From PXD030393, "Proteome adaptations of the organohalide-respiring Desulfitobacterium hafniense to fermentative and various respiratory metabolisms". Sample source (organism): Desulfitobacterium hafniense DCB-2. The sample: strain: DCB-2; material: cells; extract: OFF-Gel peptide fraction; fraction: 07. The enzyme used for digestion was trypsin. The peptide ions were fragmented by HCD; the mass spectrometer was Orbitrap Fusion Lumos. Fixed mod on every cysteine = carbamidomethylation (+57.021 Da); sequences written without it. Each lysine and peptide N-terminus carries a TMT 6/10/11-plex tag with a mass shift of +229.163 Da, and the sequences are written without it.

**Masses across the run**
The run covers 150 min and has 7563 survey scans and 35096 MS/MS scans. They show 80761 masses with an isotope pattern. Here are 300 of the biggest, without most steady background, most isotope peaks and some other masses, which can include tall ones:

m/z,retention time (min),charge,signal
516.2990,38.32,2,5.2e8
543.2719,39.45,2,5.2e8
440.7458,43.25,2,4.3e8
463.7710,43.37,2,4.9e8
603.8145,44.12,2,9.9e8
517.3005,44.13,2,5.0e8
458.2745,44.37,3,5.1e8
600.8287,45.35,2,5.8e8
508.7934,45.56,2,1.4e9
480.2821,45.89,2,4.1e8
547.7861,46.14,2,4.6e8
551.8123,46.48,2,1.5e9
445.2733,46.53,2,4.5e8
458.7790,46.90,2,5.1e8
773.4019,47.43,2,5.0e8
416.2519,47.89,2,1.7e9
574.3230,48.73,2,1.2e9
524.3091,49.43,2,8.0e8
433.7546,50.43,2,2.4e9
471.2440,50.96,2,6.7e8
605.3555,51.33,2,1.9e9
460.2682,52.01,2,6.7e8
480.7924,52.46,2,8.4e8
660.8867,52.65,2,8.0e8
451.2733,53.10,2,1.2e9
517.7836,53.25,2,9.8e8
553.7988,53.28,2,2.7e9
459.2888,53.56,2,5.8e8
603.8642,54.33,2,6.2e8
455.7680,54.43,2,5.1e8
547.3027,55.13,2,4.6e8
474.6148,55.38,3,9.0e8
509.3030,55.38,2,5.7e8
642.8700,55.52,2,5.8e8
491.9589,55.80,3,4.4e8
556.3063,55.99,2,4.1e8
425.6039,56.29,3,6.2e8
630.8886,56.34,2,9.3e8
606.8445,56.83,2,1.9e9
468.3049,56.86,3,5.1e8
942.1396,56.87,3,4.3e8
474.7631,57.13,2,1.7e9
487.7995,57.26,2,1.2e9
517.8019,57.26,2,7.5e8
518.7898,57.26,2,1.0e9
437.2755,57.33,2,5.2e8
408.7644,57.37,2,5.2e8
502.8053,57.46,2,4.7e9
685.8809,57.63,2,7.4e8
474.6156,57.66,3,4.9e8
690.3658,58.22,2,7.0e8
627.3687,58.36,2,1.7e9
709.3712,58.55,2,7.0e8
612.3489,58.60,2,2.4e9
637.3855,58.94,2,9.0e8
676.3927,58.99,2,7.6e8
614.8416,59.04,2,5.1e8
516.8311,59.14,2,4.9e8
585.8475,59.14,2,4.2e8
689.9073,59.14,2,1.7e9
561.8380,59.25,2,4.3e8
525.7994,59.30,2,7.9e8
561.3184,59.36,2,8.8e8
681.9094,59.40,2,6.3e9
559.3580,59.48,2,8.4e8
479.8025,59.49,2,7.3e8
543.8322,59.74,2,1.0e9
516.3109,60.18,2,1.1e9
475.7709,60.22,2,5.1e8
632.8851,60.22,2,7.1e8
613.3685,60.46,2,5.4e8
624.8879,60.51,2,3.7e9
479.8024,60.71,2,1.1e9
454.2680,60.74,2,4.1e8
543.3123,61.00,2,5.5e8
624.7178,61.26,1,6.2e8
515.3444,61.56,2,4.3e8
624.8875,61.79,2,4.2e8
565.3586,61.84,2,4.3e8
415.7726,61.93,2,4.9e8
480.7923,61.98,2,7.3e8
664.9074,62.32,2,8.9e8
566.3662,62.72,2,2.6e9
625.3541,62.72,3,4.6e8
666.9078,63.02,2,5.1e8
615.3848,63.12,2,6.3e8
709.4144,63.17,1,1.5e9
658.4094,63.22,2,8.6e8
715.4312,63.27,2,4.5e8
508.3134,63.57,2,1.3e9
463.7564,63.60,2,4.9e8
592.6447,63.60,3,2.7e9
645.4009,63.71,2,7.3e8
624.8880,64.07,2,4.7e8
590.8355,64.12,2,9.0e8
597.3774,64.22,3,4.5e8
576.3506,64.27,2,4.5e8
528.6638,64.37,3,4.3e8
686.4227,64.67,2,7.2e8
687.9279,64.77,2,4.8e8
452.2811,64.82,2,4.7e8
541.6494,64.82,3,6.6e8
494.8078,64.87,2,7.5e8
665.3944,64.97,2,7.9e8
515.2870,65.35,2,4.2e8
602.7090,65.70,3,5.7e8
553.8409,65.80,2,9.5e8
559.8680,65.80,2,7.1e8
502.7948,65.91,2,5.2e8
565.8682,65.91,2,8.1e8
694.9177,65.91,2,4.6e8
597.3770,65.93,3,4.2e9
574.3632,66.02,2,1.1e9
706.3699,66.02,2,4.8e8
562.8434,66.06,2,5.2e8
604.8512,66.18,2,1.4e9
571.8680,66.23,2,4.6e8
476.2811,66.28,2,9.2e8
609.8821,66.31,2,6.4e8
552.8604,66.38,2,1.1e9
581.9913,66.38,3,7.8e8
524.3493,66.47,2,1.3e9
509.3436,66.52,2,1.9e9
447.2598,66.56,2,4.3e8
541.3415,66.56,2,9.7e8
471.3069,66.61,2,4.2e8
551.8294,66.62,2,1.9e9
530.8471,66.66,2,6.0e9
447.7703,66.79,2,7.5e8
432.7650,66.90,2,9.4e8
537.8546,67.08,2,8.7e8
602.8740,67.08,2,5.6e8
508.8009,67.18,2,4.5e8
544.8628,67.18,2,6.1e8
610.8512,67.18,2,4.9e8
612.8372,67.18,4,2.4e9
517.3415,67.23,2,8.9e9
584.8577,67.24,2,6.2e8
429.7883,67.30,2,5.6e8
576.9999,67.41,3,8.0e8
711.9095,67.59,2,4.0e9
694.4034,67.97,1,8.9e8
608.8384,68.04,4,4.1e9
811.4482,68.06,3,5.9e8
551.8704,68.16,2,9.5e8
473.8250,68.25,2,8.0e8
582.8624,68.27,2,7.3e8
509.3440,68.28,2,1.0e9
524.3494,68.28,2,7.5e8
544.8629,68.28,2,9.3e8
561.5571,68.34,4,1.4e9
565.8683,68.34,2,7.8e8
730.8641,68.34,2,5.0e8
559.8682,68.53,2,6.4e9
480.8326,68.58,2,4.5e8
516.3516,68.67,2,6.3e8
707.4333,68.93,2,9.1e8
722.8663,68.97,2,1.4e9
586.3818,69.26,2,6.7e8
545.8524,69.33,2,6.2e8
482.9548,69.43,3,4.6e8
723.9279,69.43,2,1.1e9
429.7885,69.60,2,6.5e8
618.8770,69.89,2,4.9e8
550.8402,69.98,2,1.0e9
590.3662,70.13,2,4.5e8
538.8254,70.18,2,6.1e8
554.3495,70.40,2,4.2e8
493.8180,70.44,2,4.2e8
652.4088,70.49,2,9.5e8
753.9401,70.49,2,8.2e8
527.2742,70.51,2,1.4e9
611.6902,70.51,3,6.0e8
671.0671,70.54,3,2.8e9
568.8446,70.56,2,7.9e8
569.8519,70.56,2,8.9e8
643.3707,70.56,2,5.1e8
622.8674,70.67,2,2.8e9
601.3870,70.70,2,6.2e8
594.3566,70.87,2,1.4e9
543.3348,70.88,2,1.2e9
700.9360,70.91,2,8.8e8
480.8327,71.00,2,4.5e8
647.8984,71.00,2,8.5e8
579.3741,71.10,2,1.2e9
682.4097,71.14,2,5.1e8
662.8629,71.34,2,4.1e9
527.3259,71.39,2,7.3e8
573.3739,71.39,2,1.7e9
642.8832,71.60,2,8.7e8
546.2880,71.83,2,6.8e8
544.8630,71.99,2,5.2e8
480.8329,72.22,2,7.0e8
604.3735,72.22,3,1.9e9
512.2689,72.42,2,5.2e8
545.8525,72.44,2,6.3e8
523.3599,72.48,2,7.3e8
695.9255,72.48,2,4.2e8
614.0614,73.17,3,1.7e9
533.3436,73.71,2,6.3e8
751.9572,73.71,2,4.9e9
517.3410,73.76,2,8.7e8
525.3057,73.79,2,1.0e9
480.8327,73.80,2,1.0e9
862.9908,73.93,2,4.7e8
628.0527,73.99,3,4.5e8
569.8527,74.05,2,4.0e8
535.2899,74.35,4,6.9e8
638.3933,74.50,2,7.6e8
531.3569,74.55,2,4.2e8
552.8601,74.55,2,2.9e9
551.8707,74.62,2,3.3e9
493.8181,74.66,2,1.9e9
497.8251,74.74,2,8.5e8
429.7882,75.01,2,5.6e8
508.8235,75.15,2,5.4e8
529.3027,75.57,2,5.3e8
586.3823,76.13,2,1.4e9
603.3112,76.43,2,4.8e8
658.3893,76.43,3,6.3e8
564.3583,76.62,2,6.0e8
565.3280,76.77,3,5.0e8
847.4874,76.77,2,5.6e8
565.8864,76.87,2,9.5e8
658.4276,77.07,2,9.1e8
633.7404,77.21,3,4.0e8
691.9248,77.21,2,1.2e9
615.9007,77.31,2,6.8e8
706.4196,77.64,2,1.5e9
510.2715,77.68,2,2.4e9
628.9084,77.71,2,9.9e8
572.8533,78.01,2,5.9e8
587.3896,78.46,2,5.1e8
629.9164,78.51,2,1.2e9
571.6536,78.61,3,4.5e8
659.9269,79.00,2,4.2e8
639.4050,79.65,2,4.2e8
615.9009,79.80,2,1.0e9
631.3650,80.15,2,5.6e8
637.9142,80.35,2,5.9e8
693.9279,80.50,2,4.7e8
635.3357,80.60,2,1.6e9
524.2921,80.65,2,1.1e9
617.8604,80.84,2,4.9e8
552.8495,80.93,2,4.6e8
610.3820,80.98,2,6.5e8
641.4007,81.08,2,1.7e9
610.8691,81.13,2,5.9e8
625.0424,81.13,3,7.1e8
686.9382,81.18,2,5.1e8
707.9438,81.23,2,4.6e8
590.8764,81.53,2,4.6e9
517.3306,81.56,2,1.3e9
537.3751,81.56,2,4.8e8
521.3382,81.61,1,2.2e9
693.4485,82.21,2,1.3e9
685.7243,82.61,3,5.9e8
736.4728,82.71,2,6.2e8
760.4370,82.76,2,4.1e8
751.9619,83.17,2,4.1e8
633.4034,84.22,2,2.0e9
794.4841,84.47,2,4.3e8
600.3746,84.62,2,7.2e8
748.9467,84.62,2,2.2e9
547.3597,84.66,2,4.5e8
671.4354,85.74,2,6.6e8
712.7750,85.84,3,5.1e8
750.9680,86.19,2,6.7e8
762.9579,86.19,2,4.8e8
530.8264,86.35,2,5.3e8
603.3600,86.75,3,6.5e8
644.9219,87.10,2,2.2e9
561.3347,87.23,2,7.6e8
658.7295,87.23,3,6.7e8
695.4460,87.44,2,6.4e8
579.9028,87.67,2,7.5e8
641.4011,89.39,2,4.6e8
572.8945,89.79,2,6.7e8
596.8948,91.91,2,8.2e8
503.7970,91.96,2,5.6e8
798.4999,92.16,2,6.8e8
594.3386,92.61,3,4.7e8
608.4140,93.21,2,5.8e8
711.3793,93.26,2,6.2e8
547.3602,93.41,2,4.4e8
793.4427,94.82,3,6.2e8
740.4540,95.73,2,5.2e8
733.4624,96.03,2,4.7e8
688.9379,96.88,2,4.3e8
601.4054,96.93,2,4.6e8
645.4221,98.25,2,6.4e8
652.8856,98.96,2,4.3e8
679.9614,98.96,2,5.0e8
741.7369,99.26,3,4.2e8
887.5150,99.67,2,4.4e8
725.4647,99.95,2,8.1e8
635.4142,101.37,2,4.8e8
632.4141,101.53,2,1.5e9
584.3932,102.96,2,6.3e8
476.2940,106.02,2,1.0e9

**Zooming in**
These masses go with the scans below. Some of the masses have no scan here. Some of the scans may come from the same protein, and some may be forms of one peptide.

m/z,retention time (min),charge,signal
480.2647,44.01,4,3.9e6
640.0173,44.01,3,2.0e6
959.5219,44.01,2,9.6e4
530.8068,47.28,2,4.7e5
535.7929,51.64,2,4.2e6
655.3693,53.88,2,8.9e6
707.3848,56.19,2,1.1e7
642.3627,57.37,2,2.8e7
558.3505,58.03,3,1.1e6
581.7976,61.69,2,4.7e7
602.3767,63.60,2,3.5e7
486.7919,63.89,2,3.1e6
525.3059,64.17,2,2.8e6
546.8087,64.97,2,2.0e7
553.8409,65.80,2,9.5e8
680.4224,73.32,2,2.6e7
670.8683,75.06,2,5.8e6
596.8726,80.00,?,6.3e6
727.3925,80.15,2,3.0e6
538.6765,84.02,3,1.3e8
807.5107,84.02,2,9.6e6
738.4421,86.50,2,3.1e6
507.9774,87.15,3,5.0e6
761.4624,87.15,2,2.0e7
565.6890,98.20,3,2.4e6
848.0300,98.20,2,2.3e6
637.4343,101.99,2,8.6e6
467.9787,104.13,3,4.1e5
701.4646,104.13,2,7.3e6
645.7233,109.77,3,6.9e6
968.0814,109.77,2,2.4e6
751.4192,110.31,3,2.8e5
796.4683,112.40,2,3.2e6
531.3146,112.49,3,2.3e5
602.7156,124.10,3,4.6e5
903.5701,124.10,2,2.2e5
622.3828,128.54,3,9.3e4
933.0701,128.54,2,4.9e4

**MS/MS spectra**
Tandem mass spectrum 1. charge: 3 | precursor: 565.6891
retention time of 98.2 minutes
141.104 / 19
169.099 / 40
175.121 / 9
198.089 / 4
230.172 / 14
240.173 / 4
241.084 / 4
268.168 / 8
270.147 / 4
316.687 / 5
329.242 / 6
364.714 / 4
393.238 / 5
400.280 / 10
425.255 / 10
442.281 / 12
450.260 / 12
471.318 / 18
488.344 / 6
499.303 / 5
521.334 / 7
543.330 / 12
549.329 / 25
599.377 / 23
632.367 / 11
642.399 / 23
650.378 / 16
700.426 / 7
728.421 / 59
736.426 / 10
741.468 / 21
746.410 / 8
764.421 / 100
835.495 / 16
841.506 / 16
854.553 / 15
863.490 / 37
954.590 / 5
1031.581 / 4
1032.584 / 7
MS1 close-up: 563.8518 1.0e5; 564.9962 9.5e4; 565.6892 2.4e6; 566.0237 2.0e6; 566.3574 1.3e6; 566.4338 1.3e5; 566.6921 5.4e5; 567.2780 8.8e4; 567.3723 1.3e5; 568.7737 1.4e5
Call: VAAQEILVVTPAVR 0.99
Identified fragments:
728.421 b5
642.399 y6
599.377 b4
741.468 y7
471.318 b3
841.506 b6
854.553 y8
230.172 cleaved tag
442.281 y4
543.330 y5
400.280 b2
425.255 y4-NH3
175.121 y1
268.168 int PAV
700.426 a5
329.242 b1
954.590 b7
270.147 int TPA

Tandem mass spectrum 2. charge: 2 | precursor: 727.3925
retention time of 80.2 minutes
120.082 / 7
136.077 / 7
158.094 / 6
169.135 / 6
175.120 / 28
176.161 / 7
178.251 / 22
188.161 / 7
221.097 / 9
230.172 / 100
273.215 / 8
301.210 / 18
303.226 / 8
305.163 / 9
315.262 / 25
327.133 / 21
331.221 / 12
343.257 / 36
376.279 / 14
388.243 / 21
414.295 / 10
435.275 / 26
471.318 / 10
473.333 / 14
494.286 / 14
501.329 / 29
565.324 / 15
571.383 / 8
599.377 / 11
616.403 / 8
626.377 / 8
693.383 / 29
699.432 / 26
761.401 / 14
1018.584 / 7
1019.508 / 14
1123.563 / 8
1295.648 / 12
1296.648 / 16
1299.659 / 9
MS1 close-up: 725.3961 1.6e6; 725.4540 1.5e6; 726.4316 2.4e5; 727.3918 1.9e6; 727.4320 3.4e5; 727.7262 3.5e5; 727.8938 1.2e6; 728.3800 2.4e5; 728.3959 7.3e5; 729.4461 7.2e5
Call: TYAQPNDLFR 0.99
Identified fragments:
230.172 cleaved tag
693.383 b4
175.120 y1
435.275 y3
327.133 int PND
565.324 b3
494.286 b2
1019.508 b7
761.401 y6
331.221 b1
305.163 y2-NH3
303.226 a1
1123.563 y9
120.082 Imm-F
136.077 Imm-Y
158.094 y1-NH3

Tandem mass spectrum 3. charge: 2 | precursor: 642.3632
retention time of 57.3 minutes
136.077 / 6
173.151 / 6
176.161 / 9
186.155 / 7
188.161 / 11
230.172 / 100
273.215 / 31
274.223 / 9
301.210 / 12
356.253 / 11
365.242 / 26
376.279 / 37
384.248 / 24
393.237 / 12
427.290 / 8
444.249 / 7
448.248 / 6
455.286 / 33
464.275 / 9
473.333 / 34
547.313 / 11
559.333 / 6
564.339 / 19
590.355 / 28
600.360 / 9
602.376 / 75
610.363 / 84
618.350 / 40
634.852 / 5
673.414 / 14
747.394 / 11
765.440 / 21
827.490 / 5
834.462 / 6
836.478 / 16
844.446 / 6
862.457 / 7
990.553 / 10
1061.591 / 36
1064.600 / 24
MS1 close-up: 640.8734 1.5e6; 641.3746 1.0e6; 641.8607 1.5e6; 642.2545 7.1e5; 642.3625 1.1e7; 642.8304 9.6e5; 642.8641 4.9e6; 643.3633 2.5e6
Call: YAM[Oxidation]AEPK 0.99
Identified fragments:
230.172 cleaved tag
610.363 precursor-CH4SO(2+)
602.376 y3
618.350 b4-CH4SO
376.279 y1
473.333 y2
365.242 a1
673.414 y4
393.237 b1
747.394 b5-CH4SO
547.313 b3-CH4SO
464.275 b2
844.446 b6-CH4SO
136.077 Imm-Y
827.490 y6-CH4SO

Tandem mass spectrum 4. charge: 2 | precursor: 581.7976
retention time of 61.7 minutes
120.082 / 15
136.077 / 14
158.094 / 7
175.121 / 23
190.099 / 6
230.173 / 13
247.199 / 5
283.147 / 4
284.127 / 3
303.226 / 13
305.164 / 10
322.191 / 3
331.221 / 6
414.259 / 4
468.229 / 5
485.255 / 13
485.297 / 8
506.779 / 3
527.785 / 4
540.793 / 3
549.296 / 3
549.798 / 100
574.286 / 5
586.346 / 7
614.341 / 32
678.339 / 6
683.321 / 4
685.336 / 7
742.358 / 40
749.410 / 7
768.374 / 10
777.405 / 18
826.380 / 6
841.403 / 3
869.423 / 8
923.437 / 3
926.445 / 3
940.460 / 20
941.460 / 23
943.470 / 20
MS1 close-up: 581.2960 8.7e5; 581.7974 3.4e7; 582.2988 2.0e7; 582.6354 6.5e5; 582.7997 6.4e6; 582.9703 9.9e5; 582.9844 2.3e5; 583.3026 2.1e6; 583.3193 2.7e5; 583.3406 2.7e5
Call: TM[Oxidation]EAYFR 0.40; or TM[Oxidation]EYAFR 0.30
Two adjacent residues could be the other way round.
Identified fragments under the best match:
549.798 precursor-CH4SO(2+)
614.341 b4-CH4SO
175.121 y1
777.405 b5-CH4SO
120.082 Imm-F
136.077 Imm-Y
485.255 y3
230.173 cleaved tag
303.226 a1
305.164 y2-NH3
768.374 y6-CH4SO
158.094 y1-NH3
685.336 y5
678.339 b4
331.221 b1
468.229 y3-NH3
414.259 b2-CH4SO
322.191 y2
841.403 b5

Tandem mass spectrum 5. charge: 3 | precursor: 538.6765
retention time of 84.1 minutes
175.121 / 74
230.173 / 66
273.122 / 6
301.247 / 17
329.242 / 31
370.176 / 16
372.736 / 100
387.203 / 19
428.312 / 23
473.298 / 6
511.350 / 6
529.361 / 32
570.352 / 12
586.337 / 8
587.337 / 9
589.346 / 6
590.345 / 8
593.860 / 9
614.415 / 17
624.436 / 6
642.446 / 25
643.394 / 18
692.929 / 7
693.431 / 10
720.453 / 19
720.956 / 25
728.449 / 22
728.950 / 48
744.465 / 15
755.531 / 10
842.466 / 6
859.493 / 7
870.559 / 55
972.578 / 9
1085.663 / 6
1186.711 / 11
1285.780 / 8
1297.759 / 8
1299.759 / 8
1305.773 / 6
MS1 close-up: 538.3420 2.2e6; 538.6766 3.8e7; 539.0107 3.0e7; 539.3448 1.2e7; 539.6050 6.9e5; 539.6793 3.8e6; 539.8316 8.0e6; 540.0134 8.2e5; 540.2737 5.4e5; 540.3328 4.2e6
Call: VVTLLDKPDR 0.99
Identified fragments:
372.736 y4(2+)
175.121 y1
230.173 cleaved tag
870.559 b6
529.361 b3
329.242 b1
642.446 b4
720.956 b9(2+) isotope
428.312 b2
387.203 y3
720.453 b9(2+)
643.394 y9(2+)
614.415 b7(2+)
301.247 a1
370.176 y3-NH3
744.465 y4
570.352 int DKP
1186.711 y8
755.531 b5
972.578 y6
593.860 y8(2+)
1285.780 y9
859.493 y5
624.436 b4-H2O
1085.663 y7
511.350 b3-H2O
842.466 y5-NH3
273.122 y2-NH3
473.298 int DK

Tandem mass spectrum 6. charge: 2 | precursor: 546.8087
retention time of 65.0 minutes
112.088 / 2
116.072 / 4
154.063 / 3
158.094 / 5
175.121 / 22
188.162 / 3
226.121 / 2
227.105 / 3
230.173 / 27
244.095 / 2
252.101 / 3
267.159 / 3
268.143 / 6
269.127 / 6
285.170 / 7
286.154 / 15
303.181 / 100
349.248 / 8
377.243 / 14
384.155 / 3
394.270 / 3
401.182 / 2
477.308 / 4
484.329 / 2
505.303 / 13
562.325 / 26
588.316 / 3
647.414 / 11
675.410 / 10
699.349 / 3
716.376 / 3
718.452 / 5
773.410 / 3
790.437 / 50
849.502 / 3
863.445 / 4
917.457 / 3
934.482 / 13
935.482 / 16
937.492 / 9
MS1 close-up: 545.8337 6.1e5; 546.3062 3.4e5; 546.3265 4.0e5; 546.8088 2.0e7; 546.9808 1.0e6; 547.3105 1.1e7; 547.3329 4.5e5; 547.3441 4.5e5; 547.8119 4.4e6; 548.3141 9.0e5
Call: FQGIDQR 0.99
Identified fragments:
303.181 y2
790.437 b5
230.173 cleaved tag
562.325 b3
175.121 y1
286.154 y2-NH3
377.243 b1
505.303 b2
647.414 a4
675.410 b4
349.248 a1
285.170 y2-H2O
158.094 y1-NH3
477.308 a2
716.376 y6
588.316 y5
699.349 y6-NH3
773.410 b5-NH3
401.182 y3-NH3
244.095 int DQ
112.088 Imm-R-NH3

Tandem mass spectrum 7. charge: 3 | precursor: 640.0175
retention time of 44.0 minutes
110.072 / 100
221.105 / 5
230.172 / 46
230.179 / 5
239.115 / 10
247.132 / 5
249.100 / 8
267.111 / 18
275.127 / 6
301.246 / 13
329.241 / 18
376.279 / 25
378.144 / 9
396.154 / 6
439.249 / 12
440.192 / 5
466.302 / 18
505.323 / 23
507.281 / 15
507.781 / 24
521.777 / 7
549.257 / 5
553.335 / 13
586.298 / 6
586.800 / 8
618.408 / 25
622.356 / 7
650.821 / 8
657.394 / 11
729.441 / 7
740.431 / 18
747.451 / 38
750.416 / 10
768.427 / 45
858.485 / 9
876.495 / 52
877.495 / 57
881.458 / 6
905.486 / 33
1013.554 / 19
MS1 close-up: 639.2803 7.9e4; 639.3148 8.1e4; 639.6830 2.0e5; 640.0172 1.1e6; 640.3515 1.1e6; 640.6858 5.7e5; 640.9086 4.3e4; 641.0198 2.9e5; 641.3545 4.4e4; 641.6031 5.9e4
Call: VHSSQHHEELEK 0.99
Identified fragments:
110.072 Imm-H
877.495 a6
876.495 y5
230.172 cleaved tag
768.427 b5
747.451 y4
905.486 b6
618.408 y3
376.279 y1
505.323 y2
1013.554 y6
267.111 int HE
740.431 a5
329.241 b1
466.302 b2
507.281 y6(2+)
553.335 b3
301.246 a1
239.115 int HE-CO
750.416 b5-H2O
858.485 y5-H2O
378.144 int HEE-H2O
249.100 int HE-H2O
586.800 b8(2+) isotope
650.821 b9(2+)
729.441 y4-H2O
622.356 b4-H2O
521.777 b7(2+)
275.127 int HH
396.154 int HEE
586.298 b8(2+)
440.192 int HSSQ
247.132 int HH-CO

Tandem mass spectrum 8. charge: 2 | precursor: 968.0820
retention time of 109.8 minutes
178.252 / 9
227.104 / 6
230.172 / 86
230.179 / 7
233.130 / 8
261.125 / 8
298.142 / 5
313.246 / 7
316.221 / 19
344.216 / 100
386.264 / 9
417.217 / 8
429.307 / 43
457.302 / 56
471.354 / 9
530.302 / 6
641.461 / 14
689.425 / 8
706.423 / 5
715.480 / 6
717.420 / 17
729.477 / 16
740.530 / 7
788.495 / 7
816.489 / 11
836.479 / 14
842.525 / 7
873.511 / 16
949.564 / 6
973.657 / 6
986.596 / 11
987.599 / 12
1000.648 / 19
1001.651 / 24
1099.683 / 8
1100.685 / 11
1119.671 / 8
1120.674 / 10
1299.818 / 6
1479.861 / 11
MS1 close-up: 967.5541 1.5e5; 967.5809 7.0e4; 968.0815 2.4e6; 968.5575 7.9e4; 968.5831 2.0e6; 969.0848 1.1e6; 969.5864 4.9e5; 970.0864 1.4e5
Call: NLPYVGILKPEAY 0.98
Identified fragments:
344.216 b1
230.172 cleaved tag
457.302 b2
429.307 a2
316.221 a1
717.420 b4
873.511 b6
836.479 y5
641.461 int GILK
987.599 b7 isotope
986.596 b7
816.489 b5
1100.685 b8 isotope
1120.674 y8 isotope
471.354 int LK
261.125 int PY
1099.683 b8
417.217 int PYVG
233.130 int PY-CO
1119.671 y8
689.425 a4
788.495 a5
949.564 y6
530.302 int PYVGI
227.104 int PE
298.142 int PEA

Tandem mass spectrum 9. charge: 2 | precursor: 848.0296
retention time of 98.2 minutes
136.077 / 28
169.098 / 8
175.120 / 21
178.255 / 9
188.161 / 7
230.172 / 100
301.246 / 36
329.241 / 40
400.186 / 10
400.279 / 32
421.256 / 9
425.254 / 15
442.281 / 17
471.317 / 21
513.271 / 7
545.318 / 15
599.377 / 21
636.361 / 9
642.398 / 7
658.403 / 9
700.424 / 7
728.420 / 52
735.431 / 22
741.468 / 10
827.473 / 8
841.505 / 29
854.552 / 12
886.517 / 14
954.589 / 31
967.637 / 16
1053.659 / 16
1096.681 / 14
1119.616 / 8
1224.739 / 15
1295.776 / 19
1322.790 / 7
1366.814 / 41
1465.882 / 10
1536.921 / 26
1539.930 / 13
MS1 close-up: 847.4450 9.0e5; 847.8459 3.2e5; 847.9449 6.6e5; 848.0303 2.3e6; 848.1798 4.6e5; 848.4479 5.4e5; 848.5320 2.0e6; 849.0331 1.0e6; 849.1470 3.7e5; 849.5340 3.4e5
Same neutral mass as scan 1, in a different charge state and at about the same time. Recurring here: scan 1's b5, b6, b7, y1, y4, y6, y7 and y8.
Call: VAAQEILVVTPAVR 0.99
Identified fragments:
230.172 cleaved tag
728.420 b5
1366.814 y13
329.241 b1
301.246 a1
400.279 b2
954.589 b7
841.505 b6
471.317 b3
599.377 b4
175.120 y1
1295.776 y12
442.281 y4
967.637 y9
1053.659 b8
425.254 y4-NH3
1224.739 y11
1096.681 y10
854.552 y8
741.468 y7
400.186 int AAQE
169.098 int PA
700.424 a5
642.398 y6

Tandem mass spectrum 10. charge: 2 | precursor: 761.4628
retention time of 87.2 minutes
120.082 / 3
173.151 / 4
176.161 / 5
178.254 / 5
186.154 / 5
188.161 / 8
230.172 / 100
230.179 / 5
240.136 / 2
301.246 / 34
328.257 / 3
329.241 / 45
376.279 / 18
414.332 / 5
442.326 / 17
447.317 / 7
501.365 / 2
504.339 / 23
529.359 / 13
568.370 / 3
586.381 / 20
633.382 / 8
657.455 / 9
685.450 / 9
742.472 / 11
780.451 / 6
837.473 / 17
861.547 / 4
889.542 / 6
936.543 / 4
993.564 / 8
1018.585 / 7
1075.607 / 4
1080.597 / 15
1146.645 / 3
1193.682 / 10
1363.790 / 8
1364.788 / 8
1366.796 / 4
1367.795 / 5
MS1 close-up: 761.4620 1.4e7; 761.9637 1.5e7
Call: VISGVGFEGAK 0.99
Identified fragments:
230.172 cleaved tag
329.241 b1
301.246 a1
504.339 y3
586.381 b4
376.279 y1
837.473 y6
442.326 b2
1080.597 y9
529.359 b3
742.472 b6
1193.682 y10
685.450 b5
657.455 a5
633.382 y4
993.564 y8
1018.585 b8
447.317 y2
780.451 y5
889.542 b7
414.332 a2
861.547 a7
936.543 y7
1075.607 b9
120.082 Imm-F
1146.645 b10
568.370 b4-H2O
501.365 a3

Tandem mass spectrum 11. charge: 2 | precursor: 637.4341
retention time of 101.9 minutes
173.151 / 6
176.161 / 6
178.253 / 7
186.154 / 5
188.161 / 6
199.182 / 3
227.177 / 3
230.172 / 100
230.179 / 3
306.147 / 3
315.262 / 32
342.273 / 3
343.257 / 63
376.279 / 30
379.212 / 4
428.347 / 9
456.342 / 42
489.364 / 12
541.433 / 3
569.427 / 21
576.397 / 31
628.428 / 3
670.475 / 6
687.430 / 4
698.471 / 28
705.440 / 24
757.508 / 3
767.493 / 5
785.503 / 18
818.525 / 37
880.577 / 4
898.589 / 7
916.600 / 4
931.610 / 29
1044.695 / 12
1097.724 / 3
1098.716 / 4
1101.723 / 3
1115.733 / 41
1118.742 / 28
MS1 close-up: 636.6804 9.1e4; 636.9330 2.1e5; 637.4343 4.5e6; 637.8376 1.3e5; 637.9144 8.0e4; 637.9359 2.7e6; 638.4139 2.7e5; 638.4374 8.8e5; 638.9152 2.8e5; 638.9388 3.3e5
Call: LILESLK 0.50; or LLLESLK 0.50
I/L variants: identical fragment masses.
Identified fragments under the best match:
230.172 cleaved tag
343.257 b1
456.342 b2
818.525 y5
315.262 a1
576.397 y3
376.279 y1
931.610 y6
698.471 b4
705.440 y4
569.427 b3
785.503 b5
489.364 y2
428.347 a2
898.589 b6
670.475 a4
767.493 b5-H2O
880.577 b6-H2O
687.430 y4-H2O
628.428 precursor-H2O(2+)
541.433 a3
757.508 a5
199.182 int IL-CO
227.177 int IL

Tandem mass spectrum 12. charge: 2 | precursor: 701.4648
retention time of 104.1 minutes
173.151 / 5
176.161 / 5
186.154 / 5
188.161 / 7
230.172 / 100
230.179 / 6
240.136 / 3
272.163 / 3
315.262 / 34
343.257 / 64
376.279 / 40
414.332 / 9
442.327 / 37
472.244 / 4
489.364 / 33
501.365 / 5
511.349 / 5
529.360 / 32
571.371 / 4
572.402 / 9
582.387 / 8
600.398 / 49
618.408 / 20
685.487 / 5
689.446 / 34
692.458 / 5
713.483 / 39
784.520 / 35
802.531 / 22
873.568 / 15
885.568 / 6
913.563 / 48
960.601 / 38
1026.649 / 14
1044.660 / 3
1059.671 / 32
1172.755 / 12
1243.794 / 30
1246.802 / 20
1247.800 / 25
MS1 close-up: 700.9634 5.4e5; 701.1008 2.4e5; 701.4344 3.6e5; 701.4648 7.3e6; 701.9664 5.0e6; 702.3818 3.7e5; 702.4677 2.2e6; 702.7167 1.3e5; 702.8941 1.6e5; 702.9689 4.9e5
Call: LVSALAEIK 0.99
Identified fragments:
230.172 cleaved tag
343.257 b1
600.398 b4
913.563 b7
376.279 y1
713.483 b5
960.601 y7
442.327 b2
784.520 b6
315.262 a1
689.446 y4
489.364 y2
529.360 b3
1059.671 y8
802.531 y5
618.408 y3
873.568 y6
1026.649 b8
414.332 a2
572.402 a4
582.387 b4-H2O
885.568 a7
685.487 a5
692.458 precursor-H2O(2+)
501.365 a3
511.349 b3-H2O
272.163 int SAL

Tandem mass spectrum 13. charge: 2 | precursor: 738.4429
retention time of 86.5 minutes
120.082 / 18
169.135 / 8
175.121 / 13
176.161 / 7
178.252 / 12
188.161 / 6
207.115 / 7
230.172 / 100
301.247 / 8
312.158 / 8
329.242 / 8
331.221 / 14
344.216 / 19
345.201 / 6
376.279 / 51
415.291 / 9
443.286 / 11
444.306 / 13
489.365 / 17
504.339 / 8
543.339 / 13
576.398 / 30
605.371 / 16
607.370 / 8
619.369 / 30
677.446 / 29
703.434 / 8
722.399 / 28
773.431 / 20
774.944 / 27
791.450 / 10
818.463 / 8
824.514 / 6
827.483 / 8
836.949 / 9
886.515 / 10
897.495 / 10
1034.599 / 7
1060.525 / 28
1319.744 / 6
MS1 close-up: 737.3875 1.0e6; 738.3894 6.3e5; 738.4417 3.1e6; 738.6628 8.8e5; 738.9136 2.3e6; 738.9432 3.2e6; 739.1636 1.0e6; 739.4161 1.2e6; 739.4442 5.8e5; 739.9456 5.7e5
Call: NVWETIQK 0.90
Identified fragments:
230.172 cleaved tag
376.279 y1
344.216 b1
443.286 b2
415.291 a2
504.339 y2

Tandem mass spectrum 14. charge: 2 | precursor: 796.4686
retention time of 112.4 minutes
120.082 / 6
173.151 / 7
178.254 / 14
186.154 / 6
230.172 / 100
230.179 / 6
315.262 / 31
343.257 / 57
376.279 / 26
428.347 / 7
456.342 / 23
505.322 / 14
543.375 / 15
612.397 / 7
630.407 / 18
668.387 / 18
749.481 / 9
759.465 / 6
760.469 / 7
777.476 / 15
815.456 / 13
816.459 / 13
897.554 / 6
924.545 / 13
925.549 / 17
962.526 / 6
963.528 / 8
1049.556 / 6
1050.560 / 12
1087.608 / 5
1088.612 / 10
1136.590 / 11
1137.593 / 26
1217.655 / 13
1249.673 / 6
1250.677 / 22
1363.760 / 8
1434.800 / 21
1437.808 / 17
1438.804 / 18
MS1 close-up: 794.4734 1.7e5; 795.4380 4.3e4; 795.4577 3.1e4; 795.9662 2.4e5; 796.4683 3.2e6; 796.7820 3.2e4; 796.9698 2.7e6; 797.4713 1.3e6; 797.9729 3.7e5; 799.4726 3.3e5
Call: LISSFFYEK 0.99
Identified fragments:
230.172 cleaved tag
343.257 b1
315.262 a1
376.279 y1
456.342 b2
630.407 b4
668.387 y3
777.476 b5
543.375 b3
505.322 y2
816.459 y4 isotope
815.456 y4
924.545 b6
1136.590 y7
749.481 a5
612.397 b4-H2O
428.347 a2
759.465 b5-H2O
120.082 Imm-F
1249.673 y8
962.526 y5
1049.556 y6
1087.608 b7

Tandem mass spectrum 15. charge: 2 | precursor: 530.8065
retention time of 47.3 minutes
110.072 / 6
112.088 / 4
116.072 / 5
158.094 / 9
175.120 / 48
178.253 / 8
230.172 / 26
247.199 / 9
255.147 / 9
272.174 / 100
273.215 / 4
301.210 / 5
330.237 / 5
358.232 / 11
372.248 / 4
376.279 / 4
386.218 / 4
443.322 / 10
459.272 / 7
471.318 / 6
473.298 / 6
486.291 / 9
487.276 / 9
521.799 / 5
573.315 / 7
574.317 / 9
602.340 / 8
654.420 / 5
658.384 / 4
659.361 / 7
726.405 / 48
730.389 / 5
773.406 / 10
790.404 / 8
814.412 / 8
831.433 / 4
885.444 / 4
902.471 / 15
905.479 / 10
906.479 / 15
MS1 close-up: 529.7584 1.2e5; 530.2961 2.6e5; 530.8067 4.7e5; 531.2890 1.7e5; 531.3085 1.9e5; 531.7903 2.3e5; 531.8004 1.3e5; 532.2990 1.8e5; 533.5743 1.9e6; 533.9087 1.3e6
Call: TAAEGNLR 0.99
Identified fragments:
175.120 y1
230.172 cleaved tag
773.406 b6
158.094 y1-NH3
602.340 b4
459.272 y4
659.361 b5
473.298 b3
730.389 y7
521.799 precursor-H2O(2+)
112.088 Imm-R-NH3

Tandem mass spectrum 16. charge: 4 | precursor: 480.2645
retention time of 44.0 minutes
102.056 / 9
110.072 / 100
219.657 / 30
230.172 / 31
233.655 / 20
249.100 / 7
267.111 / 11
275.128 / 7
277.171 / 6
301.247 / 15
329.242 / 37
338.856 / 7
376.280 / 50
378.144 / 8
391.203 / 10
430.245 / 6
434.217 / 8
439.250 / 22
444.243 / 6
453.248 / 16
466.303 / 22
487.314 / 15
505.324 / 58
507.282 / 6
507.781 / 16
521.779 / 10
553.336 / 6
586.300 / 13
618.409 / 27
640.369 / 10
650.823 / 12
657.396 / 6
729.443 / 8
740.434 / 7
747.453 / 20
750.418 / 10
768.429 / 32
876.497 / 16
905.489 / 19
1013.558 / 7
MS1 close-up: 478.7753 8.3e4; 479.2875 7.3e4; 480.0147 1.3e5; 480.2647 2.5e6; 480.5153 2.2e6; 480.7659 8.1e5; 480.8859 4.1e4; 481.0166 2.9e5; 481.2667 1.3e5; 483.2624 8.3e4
The same neutral mass as scan 7, in a different charge state and at about the same time. Recurring here: scan 7's b9(2+), y1, y2, y3, y4, y5, y6 and y6(2+).
Call: VHSSQHHEELEK 0.99
Identified fragments:
110.072 Imm-H
505.324 y2
376.280 y1
329.242 b1
768.429 b5
230.172 cleaved tag
618.409 y3
466.303 b2
747.453 y4
233.655 b2(2+)
905.489 b6
453.248 b6(2+)
876.497 y5
301.247 a1
487.314 y2-H2O
586.300 b8(2+)
650.823 b9(2+)
267.111 int HE
750.418 b5-H2O
521.779 b7(2+)
391.203 b8(3+)
640.369 b4
102.056 Imm-E
729.443 y4-H2O
434.217 b9(3+)
740.434 a5
275.128 int HH
1013.558 y6
249.100 int HE-H2O
507.282 y6(2+)
277.171 b3(2+)
553.336 b3
444.243 b6-H2O(2+)

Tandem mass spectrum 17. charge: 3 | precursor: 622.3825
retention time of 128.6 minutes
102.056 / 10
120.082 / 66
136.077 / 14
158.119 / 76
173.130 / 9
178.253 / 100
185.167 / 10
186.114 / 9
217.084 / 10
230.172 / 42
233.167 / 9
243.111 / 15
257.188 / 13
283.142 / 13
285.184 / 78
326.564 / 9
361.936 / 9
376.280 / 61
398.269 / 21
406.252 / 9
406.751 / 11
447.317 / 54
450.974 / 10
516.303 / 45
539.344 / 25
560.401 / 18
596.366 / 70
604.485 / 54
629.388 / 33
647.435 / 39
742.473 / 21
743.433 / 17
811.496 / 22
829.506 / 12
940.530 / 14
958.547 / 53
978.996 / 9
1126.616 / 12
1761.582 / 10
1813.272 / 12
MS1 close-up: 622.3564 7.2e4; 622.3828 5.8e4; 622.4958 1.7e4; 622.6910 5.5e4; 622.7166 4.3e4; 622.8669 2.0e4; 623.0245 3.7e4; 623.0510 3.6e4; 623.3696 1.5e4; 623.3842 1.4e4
Call: ANTIISEFLSLAK 0.99
Identified fragments:
120.082 Imm-F
376.280 y1
447.317 y2
958.547 b7
516.303 b3
230.172 cleaved tag
647.435 y4
629.388 b4
811.496 b6-H2O
742.473 b5
560.401 y3
940.530 b7-H2O
829.506 b6
102.056 Imm-E

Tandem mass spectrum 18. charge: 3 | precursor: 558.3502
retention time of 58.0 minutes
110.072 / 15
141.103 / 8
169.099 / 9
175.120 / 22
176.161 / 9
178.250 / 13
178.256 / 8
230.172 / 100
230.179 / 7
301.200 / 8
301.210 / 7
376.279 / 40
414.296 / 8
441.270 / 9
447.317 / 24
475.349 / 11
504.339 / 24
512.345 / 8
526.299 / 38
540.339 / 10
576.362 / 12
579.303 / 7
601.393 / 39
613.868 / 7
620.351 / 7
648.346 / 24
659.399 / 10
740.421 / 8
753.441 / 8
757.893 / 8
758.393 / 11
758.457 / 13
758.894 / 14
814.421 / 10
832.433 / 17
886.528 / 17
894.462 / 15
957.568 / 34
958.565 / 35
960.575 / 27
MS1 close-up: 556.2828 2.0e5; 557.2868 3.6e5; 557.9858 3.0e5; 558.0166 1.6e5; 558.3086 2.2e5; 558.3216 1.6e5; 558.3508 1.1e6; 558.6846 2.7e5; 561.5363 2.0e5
Call: AIKENPDAK 0.85
Identified fragments:
230.172 cleaved tag
376.279 y1
447.317 y2
659.399 y4
414.296 b2
301.210 b1
613.868 b7(2+)

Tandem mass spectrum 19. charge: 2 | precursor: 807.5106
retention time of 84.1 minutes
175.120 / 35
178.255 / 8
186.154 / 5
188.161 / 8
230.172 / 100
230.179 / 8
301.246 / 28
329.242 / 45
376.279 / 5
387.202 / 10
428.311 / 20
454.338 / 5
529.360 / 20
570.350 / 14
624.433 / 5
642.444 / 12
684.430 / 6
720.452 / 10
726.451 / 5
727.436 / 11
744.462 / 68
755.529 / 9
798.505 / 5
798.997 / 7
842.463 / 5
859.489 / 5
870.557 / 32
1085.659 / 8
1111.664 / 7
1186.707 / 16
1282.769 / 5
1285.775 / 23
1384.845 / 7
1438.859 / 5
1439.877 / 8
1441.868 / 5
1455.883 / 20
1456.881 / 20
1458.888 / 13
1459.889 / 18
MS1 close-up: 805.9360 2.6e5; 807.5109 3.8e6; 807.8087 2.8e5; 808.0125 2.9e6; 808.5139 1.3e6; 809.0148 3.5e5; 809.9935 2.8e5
Same neutral mass as scan 5, at another charge and at about the same time. Recurring here: scan 5's b9(2+), y1, y3, y4, y5, y7, y8 and y9.
Call: VVTLLDKPDR 0.99
Identified fragments:
230.172 cleaved tag
744.462 y4
329.242 b1
175.120 y1
870.557 b6
301.246 a1
1285.775 y9
428.311 b2
529.360 b3
1186.707 y8
570.350 int DKP
642.444 b4
727.436 y4-NH3
387.202 y3
720.452 b9(2+)
755.529 b5
1085.659 y7
798.997 precursor-NH3(2+)
842.463 y5-NH3
726.451 y4-H2O
859.489 y5
798.505 precursor-H2O(2+)
624.433 b4-H2O

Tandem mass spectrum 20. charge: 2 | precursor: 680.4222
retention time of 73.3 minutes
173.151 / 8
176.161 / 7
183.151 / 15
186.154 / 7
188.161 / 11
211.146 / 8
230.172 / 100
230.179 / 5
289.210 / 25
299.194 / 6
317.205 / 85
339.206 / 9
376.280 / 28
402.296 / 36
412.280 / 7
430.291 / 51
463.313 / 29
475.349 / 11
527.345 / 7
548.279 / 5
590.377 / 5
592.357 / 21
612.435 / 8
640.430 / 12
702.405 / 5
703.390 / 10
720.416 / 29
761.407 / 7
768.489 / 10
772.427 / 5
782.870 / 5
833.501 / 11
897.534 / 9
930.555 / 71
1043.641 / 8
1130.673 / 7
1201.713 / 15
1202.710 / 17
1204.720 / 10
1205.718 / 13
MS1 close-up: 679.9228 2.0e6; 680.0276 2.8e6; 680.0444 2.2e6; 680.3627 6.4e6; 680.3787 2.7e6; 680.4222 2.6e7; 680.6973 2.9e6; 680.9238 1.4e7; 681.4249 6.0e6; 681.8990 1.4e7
Call: SLPIQESK 0.99
Identified fragments:
230.172 cleaved tag
317.205 b1
930.555 y6
430.291 b2
402.296 a2
463.313 y2
720.416 y4
376.280 y1
289.210 a1
592.357 y3
183.151 int LP-CO
640.430 b4
833.501 y5
703.390 y4-NH3
768.489 b5
339.206 int PIQ
897.534 b6
1043.641 y7
211.146 int LP
612.435 a4
527.345 b3
412.280 b2-H2O
702.405 y4-H2O

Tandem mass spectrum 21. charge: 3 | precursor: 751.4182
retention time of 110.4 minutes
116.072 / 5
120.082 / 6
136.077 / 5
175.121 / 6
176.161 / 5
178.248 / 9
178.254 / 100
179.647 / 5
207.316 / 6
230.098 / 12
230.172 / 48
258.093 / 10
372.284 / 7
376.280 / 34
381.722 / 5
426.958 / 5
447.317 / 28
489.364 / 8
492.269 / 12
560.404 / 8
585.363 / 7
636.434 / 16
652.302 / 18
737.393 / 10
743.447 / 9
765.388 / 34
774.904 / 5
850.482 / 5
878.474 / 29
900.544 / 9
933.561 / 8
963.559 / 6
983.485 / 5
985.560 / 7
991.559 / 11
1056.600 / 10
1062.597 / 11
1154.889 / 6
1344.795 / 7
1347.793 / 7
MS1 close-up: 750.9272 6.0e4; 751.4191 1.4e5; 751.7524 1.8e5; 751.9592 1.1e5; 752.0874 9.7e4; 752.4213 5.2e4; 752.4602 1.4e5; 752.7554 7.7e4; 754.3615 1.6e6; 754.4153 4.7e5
Call: FDCLLIAPCTGNTLAK 0.99
Identified fragments:
230.172 cleaved tag
765.388 b4
376.280 y1
878.474 b5
447.317 y2
652.302 b3
492.269 b2
991.559 b6
1062.597 b7
737.393 a4
933.561 y7
560.404 y3
963.559 a6
120.082 Imm-F
850.482 a5

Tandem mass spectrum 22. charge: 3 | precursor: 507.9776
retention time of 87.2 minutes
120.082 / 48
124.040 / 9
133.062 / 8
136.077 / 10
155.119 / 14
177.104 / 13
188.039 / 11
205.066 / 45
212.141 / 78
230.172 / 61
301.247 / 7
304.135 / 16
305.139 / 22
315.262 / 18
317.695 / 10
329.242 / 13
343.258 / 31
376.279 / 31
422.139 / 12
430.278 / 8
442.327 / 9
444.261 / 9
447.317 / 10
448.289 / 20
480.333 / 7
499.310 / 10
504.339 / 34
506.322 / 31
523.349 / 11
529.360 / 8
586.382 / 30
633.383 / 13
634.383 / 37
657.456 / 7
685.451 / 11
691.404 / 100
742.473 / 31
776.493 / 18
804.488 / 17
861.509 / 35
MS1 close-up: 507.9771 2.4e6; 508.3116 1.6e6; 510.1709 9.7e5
The same neutral mass as scan 10, at another charge and at about the same time. The peaks in common include that scan's b3, b4, b5, b6, y1, y2, y3 and y4.
Call: VISGVGFEGAK 0.99
Identified fragments:
230.172 cleaved tag
120.082 Imm-F
504.339 y3
376.279 y1
742.473 b6
586.382 b4
633.383 y4
329.242 b1
685.451 b5
447.317 y2
442.327 b2
529.360 b3
301.247 a1
657.456 a5

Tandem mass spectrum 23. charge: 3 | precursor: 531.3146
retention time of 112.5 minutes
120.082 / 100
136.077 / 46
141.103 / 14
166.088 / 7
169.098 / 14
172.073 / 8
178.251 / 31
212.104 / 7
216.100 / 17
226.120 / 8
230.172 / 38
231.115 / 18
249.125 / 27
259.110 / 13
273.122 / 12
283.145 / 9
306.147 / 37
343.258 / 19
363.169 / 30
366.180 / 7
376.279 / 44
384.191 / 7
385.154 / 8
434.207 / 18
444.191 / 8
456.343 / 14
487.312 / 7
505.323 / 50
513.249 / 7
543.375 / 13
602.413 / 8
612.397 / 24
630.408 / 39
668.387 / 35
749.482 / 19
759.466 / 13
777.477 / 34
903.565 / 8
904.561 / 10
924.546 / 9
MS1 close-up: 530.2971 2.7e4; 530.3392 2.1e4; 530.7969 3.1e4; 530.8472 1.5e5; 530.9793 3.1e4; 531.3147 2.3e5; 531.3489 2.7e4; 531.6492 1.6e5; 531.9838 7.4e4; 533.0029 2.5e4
The same neutral mass as scan 14, at another charge and at about the same time. Recurring here: that scan's b2, b3, b4, b5, b6, y1, y2 and y3.
Call: LISSFFYEK 0.99
Identified fragments:
120.082 Imm-F
505.323 y2
136.077 Imm-Y
376.279 y1
630.408 b4
230.172 cleaved tag
668.387 y3
777.477 b5
612.397 b4-H2O
343.258 b1
749.482 a5
456.343 b2
759.466 b5-H2O
543.375 b3
924.546 b6
602.413 a4
487.312 y2-H2O

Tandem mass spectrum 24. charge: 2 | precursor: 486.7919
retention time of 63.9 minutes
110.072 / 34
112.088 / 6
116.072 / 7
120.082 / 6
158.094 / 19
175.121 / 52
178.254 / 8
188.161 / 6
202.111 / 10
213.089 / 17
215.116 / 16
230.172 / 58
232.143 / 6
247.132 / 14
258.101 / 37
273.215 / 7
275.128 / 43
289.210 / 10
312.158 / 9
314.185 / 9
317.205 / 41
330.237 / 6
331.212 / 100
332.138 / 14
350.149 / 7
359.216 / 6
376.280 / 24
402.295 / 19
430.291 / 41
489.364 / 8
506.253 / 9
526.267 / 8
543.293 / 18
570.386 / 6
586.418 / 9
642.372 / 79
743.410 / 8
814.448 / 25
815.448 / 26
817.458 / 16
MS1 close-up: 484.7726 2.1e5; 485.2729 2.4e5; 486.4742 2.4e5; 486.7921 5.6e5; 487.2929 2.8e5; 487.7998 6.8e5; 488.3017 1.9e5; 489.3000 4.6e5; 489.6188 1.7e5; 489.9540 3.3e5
Call: SIPDVGR 0.98
Identified fragments:
331.212 y3
642.372 b4
230.172 cleaved tag
175.121 y1
430.291 b2
317.205 b1
402.295 a2
158.094 y1-NH3
543.293 y5
213.089 int PD
215.116 y2-NH3
289.210 a1
312.158 int PDV
314.185 y3-NH3
526.267 y5-NH3
232.143 y2
112.088 Imm-R-NH3

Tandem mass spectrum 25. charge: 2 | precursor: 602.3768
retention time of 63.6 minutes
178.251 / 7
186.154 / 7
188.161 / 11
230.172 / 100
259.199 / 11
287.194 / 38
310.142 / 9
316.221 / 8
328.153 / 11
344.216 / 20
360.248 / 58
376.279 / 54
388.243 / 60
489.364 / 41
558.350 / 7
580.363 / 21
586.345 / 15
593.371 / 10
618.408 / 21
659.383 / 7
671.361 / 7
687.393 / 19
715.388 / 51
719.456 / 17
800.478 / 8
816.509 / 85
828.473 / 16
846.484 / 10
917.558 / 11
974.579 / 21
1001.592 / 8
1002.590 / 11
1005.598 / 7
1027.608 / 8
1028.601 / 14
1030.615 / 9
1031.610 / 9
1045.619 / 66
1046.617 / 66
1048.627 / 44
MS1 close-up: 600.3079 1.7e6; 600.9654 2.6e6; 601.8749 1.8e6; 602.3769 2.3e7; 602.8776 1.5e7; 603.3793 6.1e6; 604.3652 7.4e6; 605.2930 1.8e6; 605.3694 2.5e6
Call: GTPTELK 0.99
Identified fragments:
230.172 cleaved tag
816.509 y5
388.243 b2
360.248 a2
376.279 y1
715.388 b5
489.364 y2
287.194 b1
618.408 y3
687.393 a5
719.456 y4
828.473 b6
586.345 b4
259.199 a1
917.558 y6
328.153 int PTE
593.371 precursor-H2O(2+)
310.142 int PTE-H2O
800.478 a6
558.350 a4

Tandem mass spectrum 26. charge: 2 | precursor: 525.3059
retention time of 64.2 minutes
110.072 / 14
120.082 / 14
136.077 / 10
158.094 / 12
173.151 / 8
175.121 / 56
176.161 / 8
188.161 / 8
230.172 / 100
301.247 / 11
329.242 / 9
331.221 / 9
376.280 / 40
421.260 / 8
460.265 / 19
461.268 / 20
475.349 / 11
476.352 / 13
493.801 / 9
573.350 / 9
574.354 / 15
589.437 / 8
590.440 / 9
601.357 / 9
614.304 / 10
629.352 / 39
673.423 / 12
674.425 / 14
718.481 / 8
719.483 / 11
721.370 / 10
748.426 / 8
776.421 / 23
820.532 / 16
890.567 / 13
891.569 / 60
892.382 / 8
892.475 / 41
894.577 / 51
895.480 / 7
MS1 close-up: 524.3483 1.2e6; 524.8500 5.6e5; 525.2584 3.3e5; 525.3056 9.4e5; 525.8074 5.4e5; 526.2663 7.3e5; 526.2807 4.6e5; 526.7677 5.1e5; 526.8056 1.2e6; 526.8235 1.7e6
Call: VNGEFVR 0.95
Identified fragments:
230.172 cleaved tag
175.121 y1
629.352 b4
776.421 b5
120.082 Imm-F
158.094 y1-NH3
301.247 a1
721.370 y6
329.242 b1
601.357 a4
748.426 a5
421.260 y3

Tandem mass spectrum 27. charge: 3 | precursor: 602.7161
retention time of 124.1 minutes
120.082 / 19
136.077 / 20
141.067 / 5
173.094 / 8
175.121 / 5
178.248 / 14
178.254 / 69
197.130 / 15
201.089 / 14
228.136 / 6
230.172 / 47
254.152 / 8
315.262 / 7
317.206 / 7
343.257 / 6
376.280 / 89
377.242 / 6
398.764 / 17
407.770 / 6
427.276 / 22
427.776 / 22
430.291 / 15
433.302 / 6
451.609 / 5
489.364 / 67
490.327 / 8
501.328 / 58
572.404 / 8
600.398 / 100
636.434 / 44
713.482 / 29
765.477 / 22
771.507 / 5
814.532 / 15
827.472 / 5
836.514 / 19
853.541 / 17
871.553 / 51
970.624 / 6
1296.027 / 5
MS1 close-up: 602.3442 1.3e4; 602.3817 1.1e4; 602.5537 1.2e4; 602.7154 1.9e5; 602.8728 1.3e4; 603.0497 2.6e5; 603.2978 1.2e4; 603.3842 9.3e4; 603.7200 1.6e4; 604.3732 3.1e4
Call: SIAVLTGVAEFLK 0.99
Identified fragments:
600.398 b4
376.280 y1
489.364 y2
501.328 b3
871.553 b7
230.172 cleaved tag
636.434 y3
713.482 b5
765.477 y4
120.082 Imm-F
836.514 y5
853.541 b7-H2O
814.532 b6
430.291 b2
201.089 int AE
173.094 int AE-CO
572.404 a4
317.206 b1
228.136 int GVA
970.624 b8

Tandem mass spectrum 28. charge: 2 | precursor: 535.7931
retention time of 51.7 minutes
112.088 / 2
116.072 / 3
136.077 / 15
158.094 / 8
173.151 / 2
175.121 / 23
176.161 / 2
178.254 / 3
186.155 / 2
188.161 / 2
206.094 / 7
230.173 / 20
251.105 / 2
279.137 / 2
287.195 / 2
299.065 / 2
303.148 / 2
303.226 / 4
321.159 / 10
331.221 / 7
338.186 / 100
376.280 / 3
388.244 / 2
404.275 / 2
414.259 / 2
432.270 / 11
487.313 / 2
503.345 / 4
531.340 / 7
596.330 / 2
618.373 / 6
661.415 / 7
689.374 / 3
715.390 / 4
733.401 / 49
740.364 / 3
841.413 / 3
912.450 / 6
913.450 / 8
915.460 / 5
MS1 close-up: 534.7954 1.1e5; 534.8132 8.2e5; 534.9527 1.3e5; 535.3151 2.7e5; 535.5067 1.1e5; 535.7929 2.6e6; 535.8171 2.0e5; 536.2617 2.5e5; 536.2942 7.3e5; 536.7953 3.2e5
Call: TTVSDYR 0.99
Identified fragments:
338.186 y2
733.401 b5
175.121 y1
230.173 cleaved tag
136.077 Imm-Y
432.270 b2
321.159 y2-NH3
158.094 y1-NH3
531.340 b3
331.221 b1
618.373 b4
715.390 b5-H2O
303.226 a1
503.345 a3
740.364 y6
404.275 a2
112.088 Imm-R-NH3
414.259 b2-H2O

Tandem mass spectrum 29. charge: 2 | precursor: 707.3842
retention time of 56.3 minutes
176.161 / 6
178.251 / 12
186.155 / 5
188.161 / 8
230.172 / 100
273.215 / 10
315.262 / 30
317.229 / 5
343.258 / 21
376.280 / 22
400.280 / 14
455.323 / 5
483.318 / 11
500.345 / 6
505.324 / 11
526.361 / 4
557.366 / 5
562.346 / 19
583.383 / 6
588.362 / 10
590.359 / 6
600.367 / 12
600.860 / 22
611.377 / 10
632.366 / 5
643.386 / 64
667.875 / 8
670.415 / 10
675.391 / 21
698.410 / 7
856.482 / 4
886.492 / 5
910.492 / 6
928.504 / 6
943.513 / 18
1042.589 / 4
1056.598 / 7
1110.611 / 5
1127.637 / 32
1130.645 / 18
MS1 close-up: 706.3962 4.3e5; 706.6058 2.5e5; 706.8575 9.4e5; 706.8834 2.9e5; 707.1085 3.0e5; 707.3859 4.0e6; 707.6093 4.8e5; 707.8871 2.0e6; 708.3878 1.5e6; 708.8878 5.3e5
Call: LGM[Oxidation]QSM[Oxidation]EK 0.55
Identified fragments:
230.172 cleaved tag
315.262 a1
376.280 y1
343.258 b1
675.391 y4-CH4SO
400.280 b2
505.324 y2

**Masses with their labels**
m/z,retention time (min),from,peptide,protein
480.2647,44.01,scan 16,VHSSQHHEELEK,t-SNARE coiled-coil homology domain-containing protein (B8FRE1)
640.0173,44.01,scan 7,VHSSQHHEELEK,t-SNARE coiled-coil homology domain-containing protein (B8FRE1)
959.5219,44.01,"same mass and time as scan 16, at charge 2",VHSSQHHEELEK,t-SNARE coiled-coil homology domain-containing protein (B8FRE1)
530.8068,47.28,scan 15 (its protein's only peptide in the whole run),TAAEGNLR,Prephenate dehydrogenase (B8FPH9) (rests on one peptide)
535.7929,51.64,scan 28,TTVSDYR,"Transcriptional regulator, CdaR (B8FTE4)"
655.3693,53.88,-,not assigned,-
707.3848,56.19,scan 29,LGM[Oxidation]QSM[Oxidation]EK (uncertain),"Twitching motility protein (B8FQ84), if the peptide is right"
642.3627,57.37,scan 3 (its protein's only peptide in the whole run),YAM[Oxidation]AEPK,Na/Pi-cotransporter II-related protein (B8FZF8) (rests on one peptide)
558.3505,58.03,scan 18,AIKENPDAK,Orn/Lys/Arg decarboxylase major region (B8FZG6)
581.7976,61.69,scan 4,TM[Oxidation]EAYFR (only a guess),-
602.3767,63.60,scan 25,GTPTELK,ABC transporter related (B8G1K4)
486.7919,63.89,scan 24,SIPDVGR,Twitching motility protein (B8FQ84)
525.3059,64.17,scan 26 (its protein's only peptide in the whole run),VNGEFVR,Molybdopterin oxidoreductase (B8G1C3) (rests on one peptide)
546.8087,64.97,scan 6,FQGIDQR,t-SNARE coiled-coil homology domain-containing protein (B8FRE1)
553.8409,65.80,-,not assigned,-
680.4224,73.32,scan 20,SLPIQESK,Orn/Lys/Arg decarboxylase major region (B8FZG6)
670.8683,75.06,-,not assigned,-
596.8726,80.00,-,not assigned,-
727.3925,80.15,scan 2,TYAQPNDLFR,"Transcriptional regulator, CdaR (B8FTE4)"
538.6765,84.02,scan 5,VVTLLDKPDR,Hypoxanthine phosphoribosyltransferase (B8FNW6)
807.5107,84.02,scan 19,VVTLLDKPDR,Hypoxanthine phosphoribosyltransferase (B8FNW6)
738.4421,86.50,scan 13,NVWETIQK,ABC transporter related (B8G1K4)
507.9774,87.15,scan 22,VISGVGFEGAK,"Transcriptional regulator, TetR family (B8FWM5)"
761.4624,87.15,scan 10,VISGVGFEGAK,"Transcriptional regulator, TetR family (B8FWM5)"
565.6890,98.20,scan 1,VAAQEILVVTPAVR,Twitching motility protein (B8FQ84)
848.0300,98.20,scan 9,VAAQEILVVTPAVR,Twitching motility protein (B8FQ84)
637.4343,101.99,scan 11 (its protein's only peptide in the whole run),LILESLK (I or L uncertain),Acyl-CoA dehydrogenase domain protein (B8FXK0) (rests on one peptide)
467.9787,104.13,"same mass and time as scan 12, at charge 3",LVSALAEIK,Orn/Lys/Arg decarboxylase major region (B8FZG6)
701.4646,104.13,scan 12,LVSALAEIK,Orn/Lys/Arg decarboxylase major region (B8FZG6)
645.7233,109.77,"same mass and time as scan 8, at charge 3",NLPYVGILKPEAY,Hypoxanthine phosphoribosyltransferase (B8FNW6)
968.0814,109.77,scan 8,NLPYVGILKPEAY,Hypoxanthine phosphoribosyltransferase (B8FNW6)
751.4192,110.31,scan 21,FDCLLIAPCTGNTLAK,"Dipicolinic acid synthetase, B subunit (B8FQZ1)"
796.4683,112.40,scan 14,LISSFFYEK,protein-glutamate O-methyltransferase (B8FTW8)
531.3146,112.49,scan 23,LISSFFYEK,protein-glutamate O-methyltransferase (B8FTW8)
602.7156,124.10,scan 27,SIAVLTGVAEFLK,ABC transporter related (B8G1K4)
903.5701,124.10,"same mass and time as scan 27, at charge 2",SIAVLTGVAEFLK,ABC transporter related (B8G1K4)
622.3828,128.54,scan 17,ANTIISEFLSLAK,histidine kinase (B8FY92)
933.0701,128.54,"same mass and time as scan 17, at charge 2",ANTIISEFLSLAK,histidine kinase (B8FY92)

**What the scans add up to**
- Scans 1, 9 and 24: 2 peptides of Twitching motility protein (Dhaf_3527, B8FQ84). These scans cover residues 74-80 and 278-291 of its 344 residues. Scan 29 may belong here too.
- Scans 2 and 28: 2 peptides of Transcriptional regulator, CdaR (Dhaf_2347, B8FTE4). These scans cover residues 257-263 and 271-280 of its 408 residues.
- Scans 5, 8 and 19: 2 peptides of Hypoxanthine phosphoribosyltransferase (Dhaf_1437, B8FNW6). These scans cover residues 124-133 and 165-177 of its 181 residues.
- Scans 6, 7 and 16: 2 peptides of t-SNARE coiled-coil homology domain-containing protein (Dhaf_2019, B8FRE1). These scans cover residues 28-34 and 61-72 of its 105 residues.
- Scans 12, 18 and 20: 3 peptides of Orn/Lys/Arg decarboxylase major region (Dhaf_0181, B8FZG6). These scans cover residues 156-164, 376-384 and 418-425 of its 483 residues.
- Scans 13, 25 and 27: 3 peptides of ABC transporter related (Dhaf_3238, B8G1K4). These scans cover residues 118-130, 173-180 and 217-223 of its 304 residues.